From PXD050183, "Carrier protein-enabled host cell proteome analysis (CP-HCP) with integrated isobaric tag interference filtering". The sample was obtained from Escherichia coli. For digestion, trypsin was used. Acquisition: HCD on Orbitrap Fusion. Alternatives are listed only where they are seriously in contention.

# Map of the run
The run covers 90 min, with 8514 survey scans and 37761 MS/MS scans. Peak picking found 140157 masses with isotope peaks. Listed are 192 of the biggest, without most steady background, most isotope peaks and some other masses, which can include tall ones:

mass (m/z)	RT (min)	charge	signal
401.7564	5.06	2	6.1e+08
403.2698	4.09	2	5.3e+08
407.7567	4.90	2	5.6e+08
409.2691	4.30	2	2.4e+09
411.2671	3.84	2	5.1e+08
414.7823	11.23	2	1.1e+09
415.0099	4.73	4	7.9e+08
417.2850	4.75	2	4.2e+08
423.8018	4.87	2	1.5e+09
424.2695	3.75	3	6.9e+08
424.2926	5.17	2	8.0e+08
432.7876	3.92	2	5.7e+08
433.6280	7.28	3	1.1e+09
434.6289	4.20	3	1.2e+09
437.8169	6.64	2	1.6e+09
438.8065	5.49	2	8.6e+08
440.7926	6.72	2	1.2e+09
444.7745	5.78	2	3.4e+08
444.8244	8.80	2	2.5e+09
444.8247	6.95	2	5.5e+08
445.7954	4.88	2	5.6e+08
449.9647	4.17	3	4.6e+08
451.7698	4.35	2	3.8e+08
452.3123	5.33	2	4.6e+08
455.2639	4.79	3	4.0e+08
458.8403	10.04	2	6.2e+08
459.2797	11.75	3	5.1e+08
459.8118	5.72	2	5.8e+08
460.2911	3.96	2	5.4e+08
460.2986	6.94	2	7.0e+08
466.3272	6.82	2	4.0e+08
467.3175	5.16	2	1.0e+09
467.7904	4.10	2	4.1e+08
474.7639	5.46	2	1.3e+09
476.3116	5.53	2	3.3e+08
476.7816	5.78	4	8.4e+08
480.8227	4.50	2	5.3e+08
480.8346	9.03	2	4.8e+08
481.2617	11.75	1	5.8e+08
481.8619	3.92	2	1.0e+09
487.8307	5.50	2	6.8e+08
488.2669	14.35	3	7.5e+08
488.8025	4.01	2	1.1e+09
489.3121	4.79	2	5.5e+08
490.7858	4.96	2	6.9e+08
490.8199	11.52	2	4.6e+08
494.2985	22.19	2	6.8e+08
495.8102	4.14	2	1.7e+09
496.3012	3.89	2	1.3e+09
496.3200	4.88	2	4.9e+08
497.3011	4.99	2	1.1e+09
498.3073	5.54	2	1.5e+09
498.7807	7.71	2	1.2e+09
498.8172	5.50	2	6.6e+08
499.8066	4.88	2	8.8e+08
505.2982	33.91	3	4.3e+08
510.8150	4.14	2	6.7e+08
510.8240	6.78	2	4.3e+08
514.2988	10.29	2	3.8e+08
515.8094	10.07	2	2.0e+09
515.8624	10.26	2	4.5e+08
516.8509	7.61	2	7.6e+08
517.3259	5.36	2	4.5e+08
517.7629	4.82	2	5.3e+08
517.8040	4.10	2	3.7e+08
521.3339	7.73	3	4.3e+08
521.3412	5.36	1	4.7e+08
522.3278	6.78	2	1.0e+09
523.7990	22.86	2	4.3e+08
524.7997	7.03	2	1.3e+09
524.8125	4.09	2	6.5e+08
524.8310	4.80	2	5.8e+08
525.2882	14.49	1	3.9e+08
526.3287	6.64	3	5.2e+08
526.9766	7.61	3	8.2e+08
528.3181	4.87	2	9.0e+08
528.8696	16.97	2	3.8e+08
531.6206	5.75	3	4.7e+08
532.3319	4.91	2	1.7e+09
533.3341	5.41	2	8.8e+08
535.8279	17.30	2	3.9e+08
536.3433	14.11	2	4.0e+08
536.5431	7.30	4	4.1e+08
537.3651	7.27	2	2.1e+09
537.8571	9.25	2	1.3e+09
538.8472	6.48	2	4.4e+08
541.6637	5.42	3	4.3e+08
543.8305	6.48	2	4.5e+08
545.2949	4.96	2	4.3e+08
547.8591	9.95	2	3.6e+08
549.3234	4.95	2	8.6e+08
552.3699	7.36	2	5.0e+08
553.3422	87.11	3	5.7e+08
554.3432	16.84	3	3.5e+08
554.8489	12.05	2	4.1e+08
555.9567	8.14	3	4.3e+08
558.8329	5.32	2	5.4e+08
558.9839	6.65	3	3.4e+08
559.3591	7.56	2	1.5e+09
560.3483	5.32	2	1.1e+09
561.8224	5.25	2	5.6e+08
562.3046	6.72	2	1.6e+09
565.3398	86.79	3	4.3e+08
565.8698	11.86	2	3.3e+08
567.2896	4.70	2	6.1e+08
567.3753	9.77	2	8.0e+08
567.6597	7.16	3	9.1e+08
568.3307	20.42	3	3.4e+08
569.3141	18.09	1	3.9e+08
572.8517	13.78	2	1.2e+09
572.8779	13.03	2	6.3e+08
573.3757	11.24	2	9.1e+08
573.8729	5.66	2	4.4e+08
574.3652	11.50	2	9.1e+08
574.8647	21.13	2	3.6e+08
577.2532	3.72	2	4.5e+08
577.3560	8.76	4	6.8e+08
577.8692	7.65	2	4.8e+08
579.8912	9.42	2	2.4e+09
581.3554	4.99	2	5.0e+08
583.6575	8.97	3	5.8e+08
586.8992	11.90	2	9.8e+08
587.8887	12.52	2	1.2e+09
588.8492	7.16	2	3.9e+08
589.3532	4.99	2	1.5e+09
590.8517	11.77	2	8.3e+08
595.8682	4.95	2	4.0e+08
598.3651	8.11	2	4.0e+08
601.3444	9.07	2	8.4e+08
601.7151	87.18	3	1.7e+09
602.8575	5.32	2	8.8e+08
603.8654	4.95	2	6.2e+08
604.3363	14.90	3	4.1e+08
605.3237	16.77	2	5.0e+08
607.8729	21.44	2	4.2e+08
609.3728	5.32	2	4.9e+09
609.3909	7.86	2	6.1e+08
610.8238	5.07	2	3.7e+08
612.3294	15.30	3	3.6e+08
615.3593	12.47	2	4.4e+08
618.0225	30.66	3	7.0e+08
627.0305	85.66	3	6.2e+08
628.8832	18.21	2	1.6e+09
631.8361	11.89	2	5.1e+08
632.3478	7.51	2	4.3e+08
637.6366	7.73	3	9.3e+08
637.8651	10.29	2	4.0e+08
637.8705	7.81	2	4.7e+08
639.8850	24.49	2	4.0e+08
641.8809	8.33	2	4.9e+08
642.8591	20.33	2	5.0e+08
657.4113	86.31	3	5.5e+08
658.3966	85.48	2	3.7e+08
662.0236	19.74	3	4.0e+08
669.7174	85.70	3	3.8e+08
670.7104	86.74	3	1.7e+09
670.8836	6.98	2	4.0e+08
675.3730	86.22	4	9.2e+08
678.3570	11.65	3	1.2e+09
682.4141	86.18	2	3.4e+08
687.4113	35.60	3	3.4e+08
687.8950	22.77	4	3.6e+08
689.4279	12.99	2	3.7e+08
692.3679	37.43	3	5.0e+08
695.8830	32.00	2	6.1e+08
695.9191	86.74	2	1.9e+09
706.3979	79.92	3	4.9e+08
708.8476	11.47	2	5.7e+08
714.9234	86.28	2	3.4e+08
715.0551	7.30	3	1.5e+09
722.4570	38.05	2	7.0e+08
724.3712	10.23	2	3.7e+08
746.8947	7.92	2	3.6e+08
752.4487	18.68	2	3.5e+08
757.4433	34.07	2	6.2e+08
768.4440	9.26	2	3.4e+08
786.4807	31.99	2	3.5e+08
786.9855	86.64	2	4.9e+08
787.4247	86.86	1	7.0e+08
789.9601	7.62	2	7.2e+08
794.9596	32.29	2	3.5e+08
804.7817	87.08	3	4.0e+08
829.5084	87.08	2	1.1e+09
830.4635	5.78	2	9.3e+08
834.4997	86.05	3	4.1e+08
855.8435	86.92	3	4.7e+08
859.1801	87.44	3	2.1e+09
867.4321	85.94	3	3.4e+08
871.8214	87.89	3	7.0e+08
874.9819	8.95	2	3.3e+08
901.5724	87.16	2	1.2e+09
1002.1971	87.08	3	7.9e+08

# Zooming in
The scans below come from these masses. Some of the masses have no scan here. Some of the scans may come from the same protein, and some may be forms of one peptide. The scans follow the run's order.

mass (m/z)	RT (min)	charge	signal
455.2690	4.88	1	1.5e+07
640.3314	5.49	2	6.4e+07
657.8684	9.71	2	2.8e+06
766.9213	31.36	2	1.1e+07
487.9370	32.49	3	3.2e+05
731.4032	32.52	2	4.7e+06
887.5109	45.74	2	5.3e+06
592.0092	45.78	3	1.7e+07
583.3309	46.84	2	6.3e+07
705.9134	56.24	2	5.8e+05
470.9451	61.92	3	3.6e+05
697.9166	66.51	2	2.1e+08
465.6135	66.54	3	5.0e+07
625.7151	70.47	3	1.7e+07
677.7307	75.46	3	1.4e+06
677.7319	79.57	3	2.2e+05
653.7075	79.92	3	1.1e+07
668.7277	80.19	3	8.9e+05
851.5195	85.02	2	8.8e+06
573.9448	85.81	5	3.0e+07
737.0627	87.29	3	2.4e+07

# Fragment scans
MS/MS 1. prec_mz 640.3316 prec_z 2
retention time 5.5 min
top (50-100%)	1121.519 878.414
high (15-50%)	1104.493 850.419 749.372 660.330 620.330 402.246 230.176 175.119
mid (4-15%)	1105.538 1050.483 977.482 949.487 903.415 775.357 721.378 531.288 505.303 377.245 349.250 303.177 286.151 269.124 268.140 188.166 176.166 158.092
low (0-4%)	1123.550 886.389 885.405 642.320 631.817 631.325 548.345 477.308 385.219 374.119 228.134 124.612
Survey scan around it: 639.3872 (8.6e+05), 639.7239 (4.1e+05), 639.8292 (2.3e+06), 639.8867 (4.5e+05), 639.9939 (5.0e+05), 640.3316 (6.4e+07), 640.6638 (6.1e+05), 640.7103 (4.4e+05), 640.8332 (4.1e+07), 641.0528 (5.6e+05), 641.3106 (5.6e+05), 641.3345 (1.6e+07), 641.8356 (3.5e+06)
First choice: [TMT6plex]-FQDEEVQR - firm
Source protein: Chaperone protein DnaK (dnaK, P0A6Z0)
Marked peaks: 175.119 y1+ | 303.177 y2+ | 402.246 y3+ | 531.288 y4+ | 660.330 y5+ | 775.357 y6+ | 903.415 y7+ | 377.245 b1+ | 505.303 b2+ | 620.330 b3+ | 749.372 b4+ | 878.414 b5+ | 977.482 b6+ | 1105.538 b7+ | 158.092 y1-NH3+ | 286.151 y2-NH3+ | 385.219 y3-NH3+ | 642.320 y5-H2O+ | 885.405 y7-H2O+ | 886.389 y7-NH3+ | 349.250 a1+ | 477.308 a2+ | 850.419 a5+ | 949.487 a6+ | 631.325 precursor-H2O++ | 631.817 precursor-NH3++ | 228.134 int. VQ | 374.119 int. DEE

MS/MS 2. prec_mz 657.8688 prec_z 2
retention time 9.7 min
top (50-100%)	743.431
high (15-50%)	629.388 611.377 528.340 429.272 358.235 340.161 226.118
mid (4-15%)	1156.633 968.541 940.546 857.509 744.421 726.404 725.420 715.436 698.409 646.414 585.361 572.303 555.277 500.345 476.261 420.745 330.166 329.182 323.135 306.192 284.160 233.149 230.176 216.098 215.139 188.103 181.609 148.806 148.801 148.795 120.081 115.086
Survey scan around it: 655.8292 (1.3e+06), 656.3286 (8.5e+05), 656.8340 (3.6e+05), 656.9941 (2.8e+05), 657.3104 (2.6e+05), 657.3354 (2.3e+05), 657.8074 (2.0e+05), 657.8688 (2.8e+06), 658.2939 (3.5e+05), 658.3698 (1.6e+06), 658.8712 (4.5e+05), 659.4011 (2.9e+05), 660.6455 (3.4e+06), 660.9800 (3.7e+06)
First choice: [TMT6plex]-QAVTNPQNTL - firm
Source protein: Chaperone protein DnaK (dnaK, P0A6Z0)
Marked peaks: 233.149 y2+ | 572.303 y5+ | 358.235 b1+ | 429.272 b2+ | 528.340 b3+ | 629.388 b4+ | 743.431 b5+ | 968.541 b7+ | 215.139 y2-H2O+ | 329.182 y3-H2O+ | 330.166 y3-NH3+ | 555.277 y5-NH3+ | 611.377 b4-H2O+ | 725.420 b5-H2O+ | 726.404 b5-NH3+ | 500.345 a3+ | 715.436 a5+ | 940.546 a7+ | 188.103 int. TN-CO | 216.098 int. TN | 226.118 int. PQ

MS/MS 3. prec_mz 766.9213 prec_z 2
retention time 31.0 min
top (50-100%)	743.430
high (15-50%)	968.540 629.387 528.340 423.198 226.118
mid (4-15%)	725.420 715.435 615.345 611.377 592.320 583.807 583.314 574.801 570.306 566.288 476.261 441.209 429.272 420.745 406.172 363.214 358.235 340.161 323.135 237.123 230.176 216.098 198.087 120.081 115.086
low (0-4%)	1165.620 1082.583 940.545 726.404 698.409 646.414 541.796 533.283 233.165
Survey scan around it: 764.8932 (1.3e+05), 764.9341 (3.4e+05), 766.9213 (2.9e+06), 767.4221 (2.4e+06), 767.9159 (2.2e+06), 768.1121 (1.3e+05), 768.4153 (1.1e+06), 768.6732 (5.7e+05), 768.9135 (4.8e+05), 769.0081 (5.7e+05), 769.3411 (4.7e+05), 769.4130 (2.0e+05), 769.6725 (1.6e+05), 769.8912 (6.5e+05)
Compared with scan 2, the neutral mass is about 218.11 Da heavier. Shared peaks include scan 2's b1+, b2+, b3+, b4+, b5+ and b7+.
First choice: [TMT6plex]-QAVTNPQNTLFA - firm
Source protein: Chaperone protein DnaK (dnaK, P0A6Z0)
Marked peaks: 237.123 y2+ | 358.235 b1+ | 429.272 b2+ | 528.340 b3+ | 629.387 b4+ | 743.430 b5+ | 968.540 b7+ | 1082.583 b8+ | 611.377 b4-H2O+ | 725.420 b5-H2O+ | 726.404 b5-NH3+ | 1165.620 b9-H2O+ | 715.435 a5+ | 940.545 a7+ | 198.087 int. TN-H2O | 216.098 int. TN | 226.118 int. PQ | 340.161 int. NPQ | 120.081 immonium F

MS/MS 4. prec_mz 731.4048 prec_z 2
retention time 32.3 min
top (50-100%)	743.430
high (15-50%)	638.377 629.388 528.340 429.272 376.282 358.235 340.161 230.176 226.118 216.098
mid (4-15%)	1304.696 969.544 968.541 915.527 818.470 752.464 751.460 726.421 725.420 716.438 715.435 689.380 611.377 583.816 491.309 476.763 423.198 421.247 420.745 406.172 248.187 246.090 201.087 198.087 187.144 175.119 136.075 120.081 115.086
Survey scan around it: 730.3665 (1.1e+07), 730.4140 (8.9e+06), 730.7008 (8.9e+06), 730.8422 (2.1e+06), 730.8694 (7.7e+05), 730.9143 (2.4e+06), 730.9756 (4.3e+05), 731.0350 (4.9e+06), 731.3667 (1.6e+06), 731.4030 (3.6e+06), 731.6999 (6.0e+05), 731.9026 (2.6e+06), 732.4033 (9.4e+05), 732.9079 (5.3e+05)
Against scan 3, the neutral mass is about 71.03 Da lighter. Shared peaks include that scan's b1+, b2+, b3+, b4+, b5+ and b7+.
First choice: [TMT6plex]-QAVTNPQNTLF - firm
Source protein: Chaperone protein DnaK (dnaK, P0A6Z0)
Marked peaks: 358.235 b1+ | 429.272 b2+ | 528.340 b3+ | 629.388 b4+ | 743.430 b5+ | 968.541 b7+ | 611.377 b4-H2O+ | 725.420 b5-H2O+ | 715.435 a5+ | 120.081 immonium F

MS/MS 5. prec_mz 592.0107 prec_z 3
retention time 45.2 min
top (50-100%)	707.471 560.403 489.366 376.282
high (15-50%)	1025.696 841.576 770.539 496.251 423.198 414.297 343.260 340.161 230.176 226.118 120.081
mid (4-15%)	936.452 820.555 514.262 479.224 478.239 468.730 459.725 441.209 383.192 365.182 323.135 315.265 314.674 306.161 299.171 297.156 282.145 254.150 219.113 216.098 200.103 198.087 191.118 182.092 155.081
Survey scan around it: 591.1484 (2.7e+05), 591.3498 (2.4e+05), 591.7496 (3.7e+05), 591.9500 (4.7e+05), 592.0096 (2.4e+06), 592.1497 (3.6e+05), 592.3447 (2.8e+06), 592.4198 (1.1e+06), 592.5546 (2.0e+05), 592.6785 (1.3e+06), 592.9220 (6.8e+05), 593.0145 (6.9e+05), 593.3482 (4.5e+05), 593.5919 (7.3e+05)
First choice: QAVTNPQNTLFAIK[TMT6plex] - firm
Source protein: Chaperone protein DnaK (dnaK, P0A6Z0)
Marked peaks: 376.282 y1+ | 489.366 y2+ | 560.403 y3+ | 707.471 y4+ | 820.555 y5+ | 200.103 b2+ | 299.171 b3+ | 514.262 b5+ | 182.092 b2-H2O+ | 282.145 b3-NH3+ | 383.192 b4-NH3+ | 496.251 b5-H2O+ | 936.452 b9-H2O+ | 191.118 int. FA-CO | 198.087 int. TN-H2O | 216.098 int. TN | 219.113 int. FA | 226.118 int. PQ | 340.161 int. NPQ | 441.209 int. TNPQ | 120.081 immonium F

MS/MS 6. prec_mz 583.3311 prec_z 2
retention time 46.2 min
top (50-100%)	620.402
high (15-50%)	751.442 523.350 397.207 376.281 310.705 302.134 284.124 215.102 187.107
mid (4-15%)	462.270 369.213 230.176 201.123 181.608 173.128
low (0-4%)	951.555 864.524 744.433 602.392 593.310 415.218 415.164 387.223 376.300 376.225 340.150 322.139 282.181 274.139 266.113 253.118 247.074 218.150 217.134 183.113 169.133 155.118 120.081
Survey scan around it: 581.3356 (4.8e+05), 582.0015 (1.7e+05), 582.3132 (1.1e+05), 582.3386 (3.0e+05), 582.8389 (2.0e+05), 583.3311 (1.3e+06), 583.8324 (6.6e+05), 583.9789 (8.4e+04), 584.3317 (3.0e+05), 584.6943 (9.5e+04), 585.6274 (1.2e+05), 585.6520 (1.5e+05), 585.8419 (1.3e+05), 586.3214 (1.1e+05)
First choice: DVSIMPFK[TMT6plex] - firm
Source protein: Chaperone protein DnaK (dnaK, P0A6Z0)
Marked peaks: 376.281 y1+ | 523.350 y2+ | 620.402 y3+ | 751.442 y4+ | 376.225 y4++ | 864.524 y5+ | 951.555 y6+ | 215.102 b2+ | 302.134 b3+ | 415.218 b4+ | 602.392 y3-H2O+ | 284.124 b3-H2O+ | 397.207 b4-H2O+ | 187.107 a2+ | 274.139 a3+ | 387.223 a4+ | 173.128 int. SI-CO | 183.113 int. SI-H2O | 201.123 int. SI | 120.081 immonium F

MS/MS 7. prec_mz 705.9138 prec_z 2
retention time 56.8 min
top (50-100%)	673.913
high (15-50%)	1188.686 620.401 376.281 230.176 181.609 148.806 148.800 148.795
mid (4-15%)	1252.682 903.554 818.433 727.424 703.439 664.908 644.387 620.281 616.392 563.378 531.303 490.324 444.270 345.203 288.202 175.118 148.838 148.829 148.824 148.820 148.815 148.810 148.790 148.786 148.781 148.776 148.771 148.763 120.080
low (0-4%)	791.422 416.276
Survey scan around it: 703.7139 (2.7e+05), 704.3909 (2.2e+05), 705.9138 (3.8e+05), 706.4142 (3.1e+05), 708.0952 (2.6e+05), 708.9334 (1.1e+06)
First choice: [TMT6plex]-DVSIM[Oxidation]PFK[TMT6plex] - firm
Source protein: Chaperone protein DnaK (dnaK, P0A6Z0)
Marked peaks: 376.281 y1+ | 620.401 y3+ | 345.203 b1+ | 444.270 b2+ | 531.303 b3+ | 644.387 b4+ | 791.422 b5+ | 703.439 y4-CH4SO+ | 903.554 y6-CH4SO+ | 727.424 b5-CH4SO+ | 416.276 a2+ | 616.392 a4+ | 673.913 precursor-CH4SO++ | 120.080 immonium F

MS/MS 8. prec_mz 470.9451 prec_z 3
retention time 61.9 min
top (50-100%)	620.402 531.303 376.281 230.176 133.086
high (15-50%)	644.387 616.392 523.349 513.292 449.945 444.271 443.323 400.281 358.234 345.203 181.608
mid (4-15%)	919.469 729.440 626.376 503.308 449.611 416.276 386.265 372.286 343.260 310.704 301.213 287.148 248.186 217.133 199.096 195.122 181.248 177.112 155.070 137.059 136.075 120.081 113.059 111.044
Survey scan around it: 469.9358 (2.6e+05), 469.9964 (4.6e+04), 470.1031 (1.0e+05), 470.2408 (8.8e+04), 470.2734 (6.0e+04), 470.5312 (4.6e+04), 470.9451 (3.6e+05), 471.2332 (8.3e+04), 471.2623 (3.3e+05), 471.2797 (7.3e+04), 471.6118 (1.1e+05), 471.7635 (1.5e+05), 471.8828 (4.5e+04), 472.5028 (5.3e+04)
Same neutral mass as scan 7, at another charge, but 5 min later. The peaks in common include scan 7's b1+, b2+, b3+, b4+, y1+ and y3+.
First choice: [TMT6plex]-DVSIM[Oxidation]PFK[TMT6plex] - firm
Source protein: Chaperone protein DnaK (dnaK, P0A6Z0)
Marked peaks: 376.281 y1+ | 523.349 y2+ | 620.402 y3+ | 310.704 y3++ | 345.203 b1+ | 444.271 b2+ | 531.303 b3+ | 644.387 b4+ | 513.292 b3-H2O+ | 626.376 b4-H2O+ | 416.276 a2+ | 503.308 a3+ | 616.392 a4+ | 449.611 precursor-CH4SO+++ | 120.081 immonium F

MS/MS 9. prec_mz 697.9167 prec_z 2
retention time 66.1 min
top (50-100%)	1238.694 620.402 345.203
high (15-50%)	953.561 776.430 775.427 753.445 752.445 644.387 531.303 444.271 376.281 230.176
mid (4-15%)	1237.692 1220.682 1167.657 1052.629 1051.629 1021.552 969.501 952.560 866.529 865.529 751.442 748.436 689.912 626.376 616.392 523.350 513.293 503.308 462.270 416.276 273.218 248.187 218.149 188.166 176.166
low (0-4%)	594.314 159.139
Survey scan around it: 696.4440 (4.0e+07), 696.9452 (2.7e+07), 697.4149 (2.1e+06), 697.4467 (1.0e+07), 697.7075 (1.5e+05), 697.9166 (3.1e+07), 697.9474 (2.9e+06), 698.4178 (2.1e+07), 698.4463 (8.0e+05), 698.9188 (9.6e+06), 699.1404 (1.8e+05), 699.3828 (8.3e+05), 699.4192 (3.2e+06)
Relative to scan 6, the neutral mass is about 229.17 Da heavier. The peaks in common include scan 6's y1+, y2+, y3+ and y4+. Shifted by that mass: that scan's b2+ to 444.271, b3+ to 531.303, b4+ to 644.387.
First choice: [TMT6plex]-DVSIMPFK[TMT6plex] - firm
Source protein: Chaperone protein DnaK (dnaK, P0A6Z0)
Marked peaks: 376.281 y1+ | 523.350 y2+ | 620.402 y3+ | 751.442 y4+ | 345.203 b1+ | 444.271 b2+ | 531.303 b3+ | 644.387 b4+ | 775.427 b5+ | 513.293 b3-H2O+ | 626.376 b4-H2O+ | 416.276 a2+ | 503.308 a3+ | 616.392 a4+

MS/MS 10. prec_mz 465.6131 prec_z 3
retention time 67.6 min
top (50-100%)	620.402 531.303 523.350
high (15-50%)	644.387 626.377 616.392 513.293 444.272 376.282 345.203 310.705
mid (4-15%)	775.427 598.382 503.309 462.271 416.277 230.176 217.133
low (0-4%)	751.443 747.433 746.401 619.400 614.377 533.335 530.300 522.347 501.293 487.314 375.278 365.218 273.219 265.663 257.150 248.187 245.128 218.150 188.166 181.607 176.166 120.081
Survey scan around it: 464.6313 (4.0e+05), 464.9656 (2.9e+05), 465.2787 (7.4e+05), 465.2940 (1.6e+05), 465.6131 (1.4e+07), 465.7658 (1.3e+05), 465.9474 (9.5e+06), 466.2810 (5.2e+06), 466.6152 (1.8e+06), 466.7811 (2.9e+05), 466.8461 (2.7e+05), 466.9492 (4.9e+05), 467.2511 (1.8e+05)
Same neutral mass as scan 9, at another charge, but 2 min later. The peaks in common include that scan's b2+, b3+, b4+, b5+, y1+, y2+, y3+ and y4+.
First choice: [TMT6plex]-DVSIMPFK[TMT6plex] - firm
Source protein: Chaperone protein DnaK (dnaK, P0A6Z0)
Marked peaks: 376.282 y1+ | 523.350 y2+ | 620.402 y3+ | 310.705 y3++ | 751.443 y4+ | 345.203 b1+ | 444.272 b2+ | 531.303 b3+ | 644.387 b4+ | 775.427 b5+ | 513.293 b3-H2O+ | 626.377 b4-H2O+ | 416.277 a2+ | 503.309 a3+ | 616.392 a4+ | 747.433 a5+ | 120.081 immonium F

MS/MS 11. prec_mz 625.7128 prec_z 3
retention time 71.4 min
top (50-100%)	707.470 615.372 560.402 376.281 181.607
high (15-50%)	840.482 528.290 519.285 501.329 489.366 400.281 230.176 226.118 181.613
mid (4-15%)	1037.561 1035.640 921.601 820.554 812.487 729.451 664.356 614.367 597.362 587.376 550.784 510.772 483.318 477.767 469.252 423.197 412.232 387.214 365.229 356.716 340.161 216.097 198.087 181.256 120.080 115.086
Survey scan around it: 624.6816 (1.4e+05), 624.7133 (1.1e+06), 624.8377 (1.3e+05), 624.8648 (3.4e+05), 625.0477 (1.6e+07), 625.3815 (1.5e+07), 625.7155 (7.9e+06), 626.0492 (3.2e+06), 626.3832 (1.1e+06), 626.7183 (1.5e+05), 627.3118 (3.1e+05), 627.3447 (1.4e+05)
Against scan 5, this peptide measures about 101.11 Da heavier. Shared peaks include scan 5's y1+, y2+, y3+, y4+ and y5+. Moved by the same mass: scan 5's b3+ to 400.281 (b2+ here), b5+ to 615.372 (b4+ here).
First choice: [TMT6plex]-AVTNPQNTLFAIK[TMT6plex] - firm
Source protein: Chaperone protein DnaK (dnaK, P0A6Z0)
Marked peaks: 376.281 y1+ | 489.366 y2+ | 560.402 y3+ | 707.470 y4+ | 820.554 y5+ | 921.601 y6+ | 1035.640 y7+ | 400.281 b2+ | 501.329 b3+ | 615.372 b4+ | 840.482 b6+ | 483.318 b3-H2O+ | 597.362 b4-H2O+ | 1037.561 b8-H2O+ | 587.376 a4+ | 812.487 a6+ | 198.087 int. TN-H2O | 216.097 int. TN | 226.118 int. PQ | 120.080 immonium F

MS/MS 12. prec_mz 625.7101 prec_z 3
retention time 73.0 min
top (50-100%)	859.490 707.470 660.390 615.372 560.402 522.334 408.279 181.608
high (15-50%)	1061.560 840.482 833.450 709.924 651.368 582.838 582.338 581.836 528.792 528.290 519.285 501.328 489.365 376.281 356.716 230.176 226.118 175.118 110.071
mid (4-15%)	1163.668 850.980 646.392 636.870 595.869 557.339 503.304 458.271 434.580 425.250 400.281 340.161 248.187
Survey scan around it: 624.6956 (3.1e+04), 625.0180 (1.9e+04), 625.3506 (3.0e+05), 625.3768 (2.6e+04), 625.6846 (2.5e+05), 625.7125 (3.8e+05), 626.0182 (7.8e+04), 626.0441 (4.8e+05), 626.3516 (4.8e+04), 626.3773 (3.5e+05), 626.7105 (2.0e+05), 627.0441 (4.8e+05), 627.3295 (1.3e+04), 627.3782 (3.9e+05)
Same precursor as scan 11, but 2 min later. Recurring here: scan 11's b2+, b3+, b4+, b6+, y1+, y2+, y3+ and y4+.
First choice: [TMT6plex]-AVTNPQNTLFAIK[TMT6plex] - firm
Source protein: Chaperone protein DnaK (dnaK, P0A6Z0)
Marked peaks: 376.281 y1+ | 489.365 y2+ | 560.402 y3+ | 707.470 y4+ | 400.281 b2+ | 501.328 b3+ | 615.372 b4+ | 840.482 b6+

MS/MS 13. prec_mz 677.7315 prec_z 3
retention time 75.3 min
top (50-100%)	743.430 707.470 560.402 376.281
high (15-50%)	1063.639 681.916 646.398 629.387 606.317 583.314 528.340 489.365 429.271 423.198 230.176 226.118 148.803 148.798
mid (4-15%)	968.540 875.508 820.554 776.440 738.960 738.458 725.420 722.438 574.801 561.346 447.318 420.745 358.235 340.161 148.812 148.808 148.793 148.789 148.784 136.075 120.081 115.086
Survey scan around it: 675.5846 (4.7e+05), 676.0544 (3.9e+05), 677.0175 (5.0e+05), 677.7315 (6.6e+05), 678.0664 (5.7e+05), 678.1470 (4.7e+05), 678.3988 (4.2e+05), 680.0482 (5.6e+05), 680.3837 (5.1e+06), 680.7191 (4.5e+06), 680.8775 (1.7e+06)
Against scan 5, the neutral mass is about 257.16 Da heavier. The peaks in common include that scan's y1+, y2+, y3+, y4+ and y5+.
First choice: [TMT6plex]-QAVTNPQNT[Formyl]LFAIK[TMT6plex] - good
Source protein: Chaperone protein DnaK (dnaK, P0A6Z0)
Marked peaks: 376.281 y1+ | 489.365 y2+ | 560.402 y3+ | 707.470 y4+ | 820.554 y5+ | 1063.639 y7+ | 358.235 b1+ | 429.271 b2+ | 528.340 b3+ | 629.387 b4+ | 743.430 b5+ | 968.540 b7+ | 725.420 b5-H2O+ | 120.081 immonium F

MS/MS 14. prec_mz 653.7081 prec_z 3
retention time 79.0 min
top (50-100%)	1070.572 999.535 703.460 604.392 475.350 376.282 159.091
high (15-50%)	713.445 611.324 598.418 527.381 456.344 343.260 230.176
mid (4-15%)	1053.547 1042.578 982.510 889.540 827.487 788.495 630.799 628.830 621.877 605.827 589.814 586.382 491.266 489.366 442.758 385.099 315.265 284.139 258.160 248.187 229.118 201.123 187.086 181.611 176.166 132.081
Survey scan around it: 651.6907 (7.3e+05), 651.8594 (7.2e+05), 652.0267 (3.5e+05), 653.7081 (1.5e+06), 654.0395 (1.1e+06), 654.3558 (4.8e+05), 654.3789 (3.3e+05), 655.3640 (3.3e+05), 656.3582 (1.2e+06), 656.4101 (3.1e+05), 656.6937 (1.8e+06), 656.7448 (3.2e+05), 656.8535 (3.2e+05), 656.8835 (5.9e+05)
First choice: [TMT6plex]-IIAADNGDAWVEVK[TMT6plex] - firm
Source protein: Chaperone protein DnaK (dnaK, P0A6Z0)
Marked peaks: 376.282 y1+ | 475.350 y2+ | 604.392 y3+ | 703.460 y4+ | 889.540 y5+ | 343.260 b1+ | 456.344 b2+ | 527.381 b3+ | 598.418 b4+ | 713.445 b5+ | 827.487 b6+ | 999.535 b8+ | 1070.572 b9+ | 586.382 y3-H2O+ | 982.510 b8-NH3+ | 1053.547 b9-NH3+ | 315.265 a1+ | 1042.578 a9+ | 159.091 immonium W

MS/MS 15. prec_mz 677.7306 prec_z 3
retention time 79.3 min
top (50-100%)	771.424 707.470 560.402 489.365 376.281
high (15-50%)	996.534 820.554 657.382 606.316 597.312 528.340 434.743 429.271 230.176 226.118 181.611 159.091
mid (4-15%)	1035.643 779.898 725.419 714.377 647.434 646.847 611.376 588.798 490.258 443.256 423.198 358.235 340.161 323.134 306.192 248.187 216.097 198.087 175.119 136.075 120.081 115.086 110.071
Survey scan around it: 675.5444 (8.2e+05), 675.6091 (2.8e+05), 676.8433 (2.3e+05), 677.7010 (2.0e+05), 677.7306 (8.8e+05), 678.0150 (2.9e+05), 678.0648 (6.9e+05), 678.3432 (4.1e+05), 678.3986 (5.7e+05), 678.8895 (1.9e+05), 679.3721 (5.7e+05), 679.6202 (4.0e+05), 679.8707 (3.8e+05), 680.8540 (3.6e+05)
The same precursor as scan 13, but 4 min later. A modification may sit on another residue here, which would move the fragments between the two sites. Shared peaks include scan 13's b1+, b2+, b3+, y1+, y2+, y3+, y4+ and y5+.
First choice: [TMT6plex]-QAVT[Formyl]NPQNTLFAIK[TMT6plex] - good
Source protein: Chaperone protein DnaK (dnaK, P0A6Z0)
Marked peaks: 376.281 y1+ | 489.365 y2+ | 560.402 y3+ | 707.470 y4+ | 820.554 y5+ | 1035.643 y7+ | 358.235 b1+ | 429.271 b2+ | 528.340 b3+ | 657.382 b4+ | 771.424 b5+ | 996.534 b7+ | 120.081 immonium F

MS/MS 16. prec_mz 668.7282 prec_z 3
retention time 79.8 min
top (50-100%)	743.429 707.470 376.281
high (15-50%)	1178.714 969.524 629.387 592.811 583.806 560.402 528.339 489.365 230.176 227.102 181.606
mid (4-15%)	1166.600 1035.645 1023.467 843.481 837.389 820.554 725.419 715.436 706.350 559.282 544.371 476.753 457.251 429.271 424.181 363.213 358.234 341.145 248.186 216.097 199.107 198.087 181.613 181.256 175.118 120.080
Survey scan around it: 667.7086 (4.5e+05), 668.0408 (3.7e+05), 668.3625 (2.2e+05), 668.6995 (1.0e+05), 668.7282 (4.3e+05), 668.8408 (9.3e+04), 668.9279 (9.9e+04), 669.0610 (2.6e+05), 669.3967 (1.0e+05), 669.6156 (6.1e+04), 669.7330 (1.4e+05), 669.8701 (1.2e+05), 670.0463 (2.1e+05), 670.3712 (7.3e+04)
Compared with scan 5, this peptide measures about 230.15 Da heavier. Recurring here: scan 5's y1+, y2+, y3+, y4+ and y5+.
First choice: [TMT6plex]-QAVTNPQ[Deamidated]NTLFAIK[TMT6plex] - good
Source protein: Chaperone protein DnaK (dnaK, P0A6Z0)
Marked peaks: 376.281 y1+ | 489.365 y2+ | 560.402 y3+ | 707.470 y4+ | 820.554 y5+ | 1035.645 y7+ | 358.234 b1+ | 429.271 b2+ | 528.339 b3+ | 629.387 b4+ | 743.429 b5+ | 969.524 b7+ | 725.419 b5-H2O+ | 1166.600 b9-H2O+ | 715.436 a5+ | 120.080 immonium F

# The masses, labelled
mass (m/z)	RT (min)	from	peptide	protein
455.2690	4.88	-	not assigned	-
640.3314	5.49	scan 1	[TMT6plex]-FQDEEVQR	dnaK
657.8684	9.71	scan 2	[TMT6plex]-QAVTNPQNTL	dnaK
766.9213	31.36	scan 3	[TMT6plex]-QAVTNPQNTLFA	dnaK
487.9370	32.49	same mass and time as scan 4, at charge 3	[TMT6plex]-QAVTNPQNTLF	dnaK
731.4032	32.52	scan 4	[TMT6plex]-QAVTNPQNTLF	dnaK
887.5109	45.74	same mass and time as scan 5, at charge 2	QAVTNPQNTLFAIK[TMT6plex]	dnaK
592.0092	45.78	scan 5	QAVTNPQNTLFAIK[TMT6plex]	dnaK
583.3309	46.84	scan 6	DVSIMPFK[TMT6plex]	dnaK
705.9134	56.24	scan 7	[TMT6plex]-DVSIM[Oxidation]PFK[TMT6plex]	dnaK
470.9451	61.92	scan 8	[TMT6plex]-DVSIM[Oxidation]PFK[TMT6plex]	dnaK
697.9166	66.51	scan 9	[TMT6plex]-DVSIMPFK[TMT6plex]	dnaK
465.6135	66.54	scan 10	[TMT6plex]-DVSIMPFK[TMT6plex]	dnaK
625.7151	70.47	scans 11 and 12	[TMT6plex]-AVTNPQNTLFAIK[TMT6plex]	dnaK
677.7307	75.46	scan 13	[TMT6plex]-QAVTNPQNT[Formyl]LFAIK[TMT6plex]	dnaK
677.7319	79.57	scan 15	[TMT6plex]-QAVT[Formyl]NPQNTLFAIK[TMT6plex]	dnaK
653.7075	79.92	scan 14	[TMT6plex]-IIAADNGDAWVEVK[TMT6plex]	dnaK
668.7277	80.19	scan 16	[TMT6plex]-QAVTNPQ[Deamidated]NTLFAIK[TMT6plex]	dnaK
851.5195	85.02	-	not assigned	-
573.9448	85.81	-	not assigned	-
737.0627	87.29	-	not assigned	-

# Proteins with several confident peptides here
- Scans 1, 2, 3, 4, 5, 6, 7, 8, 9, 10, 11, 12, 13, 14, 15 and 16: 8 peptides of Chaperone protein DnaK (dnaK, P0A6Z0). These scans cover residues 57-70 and 77-106 of its 638 residues.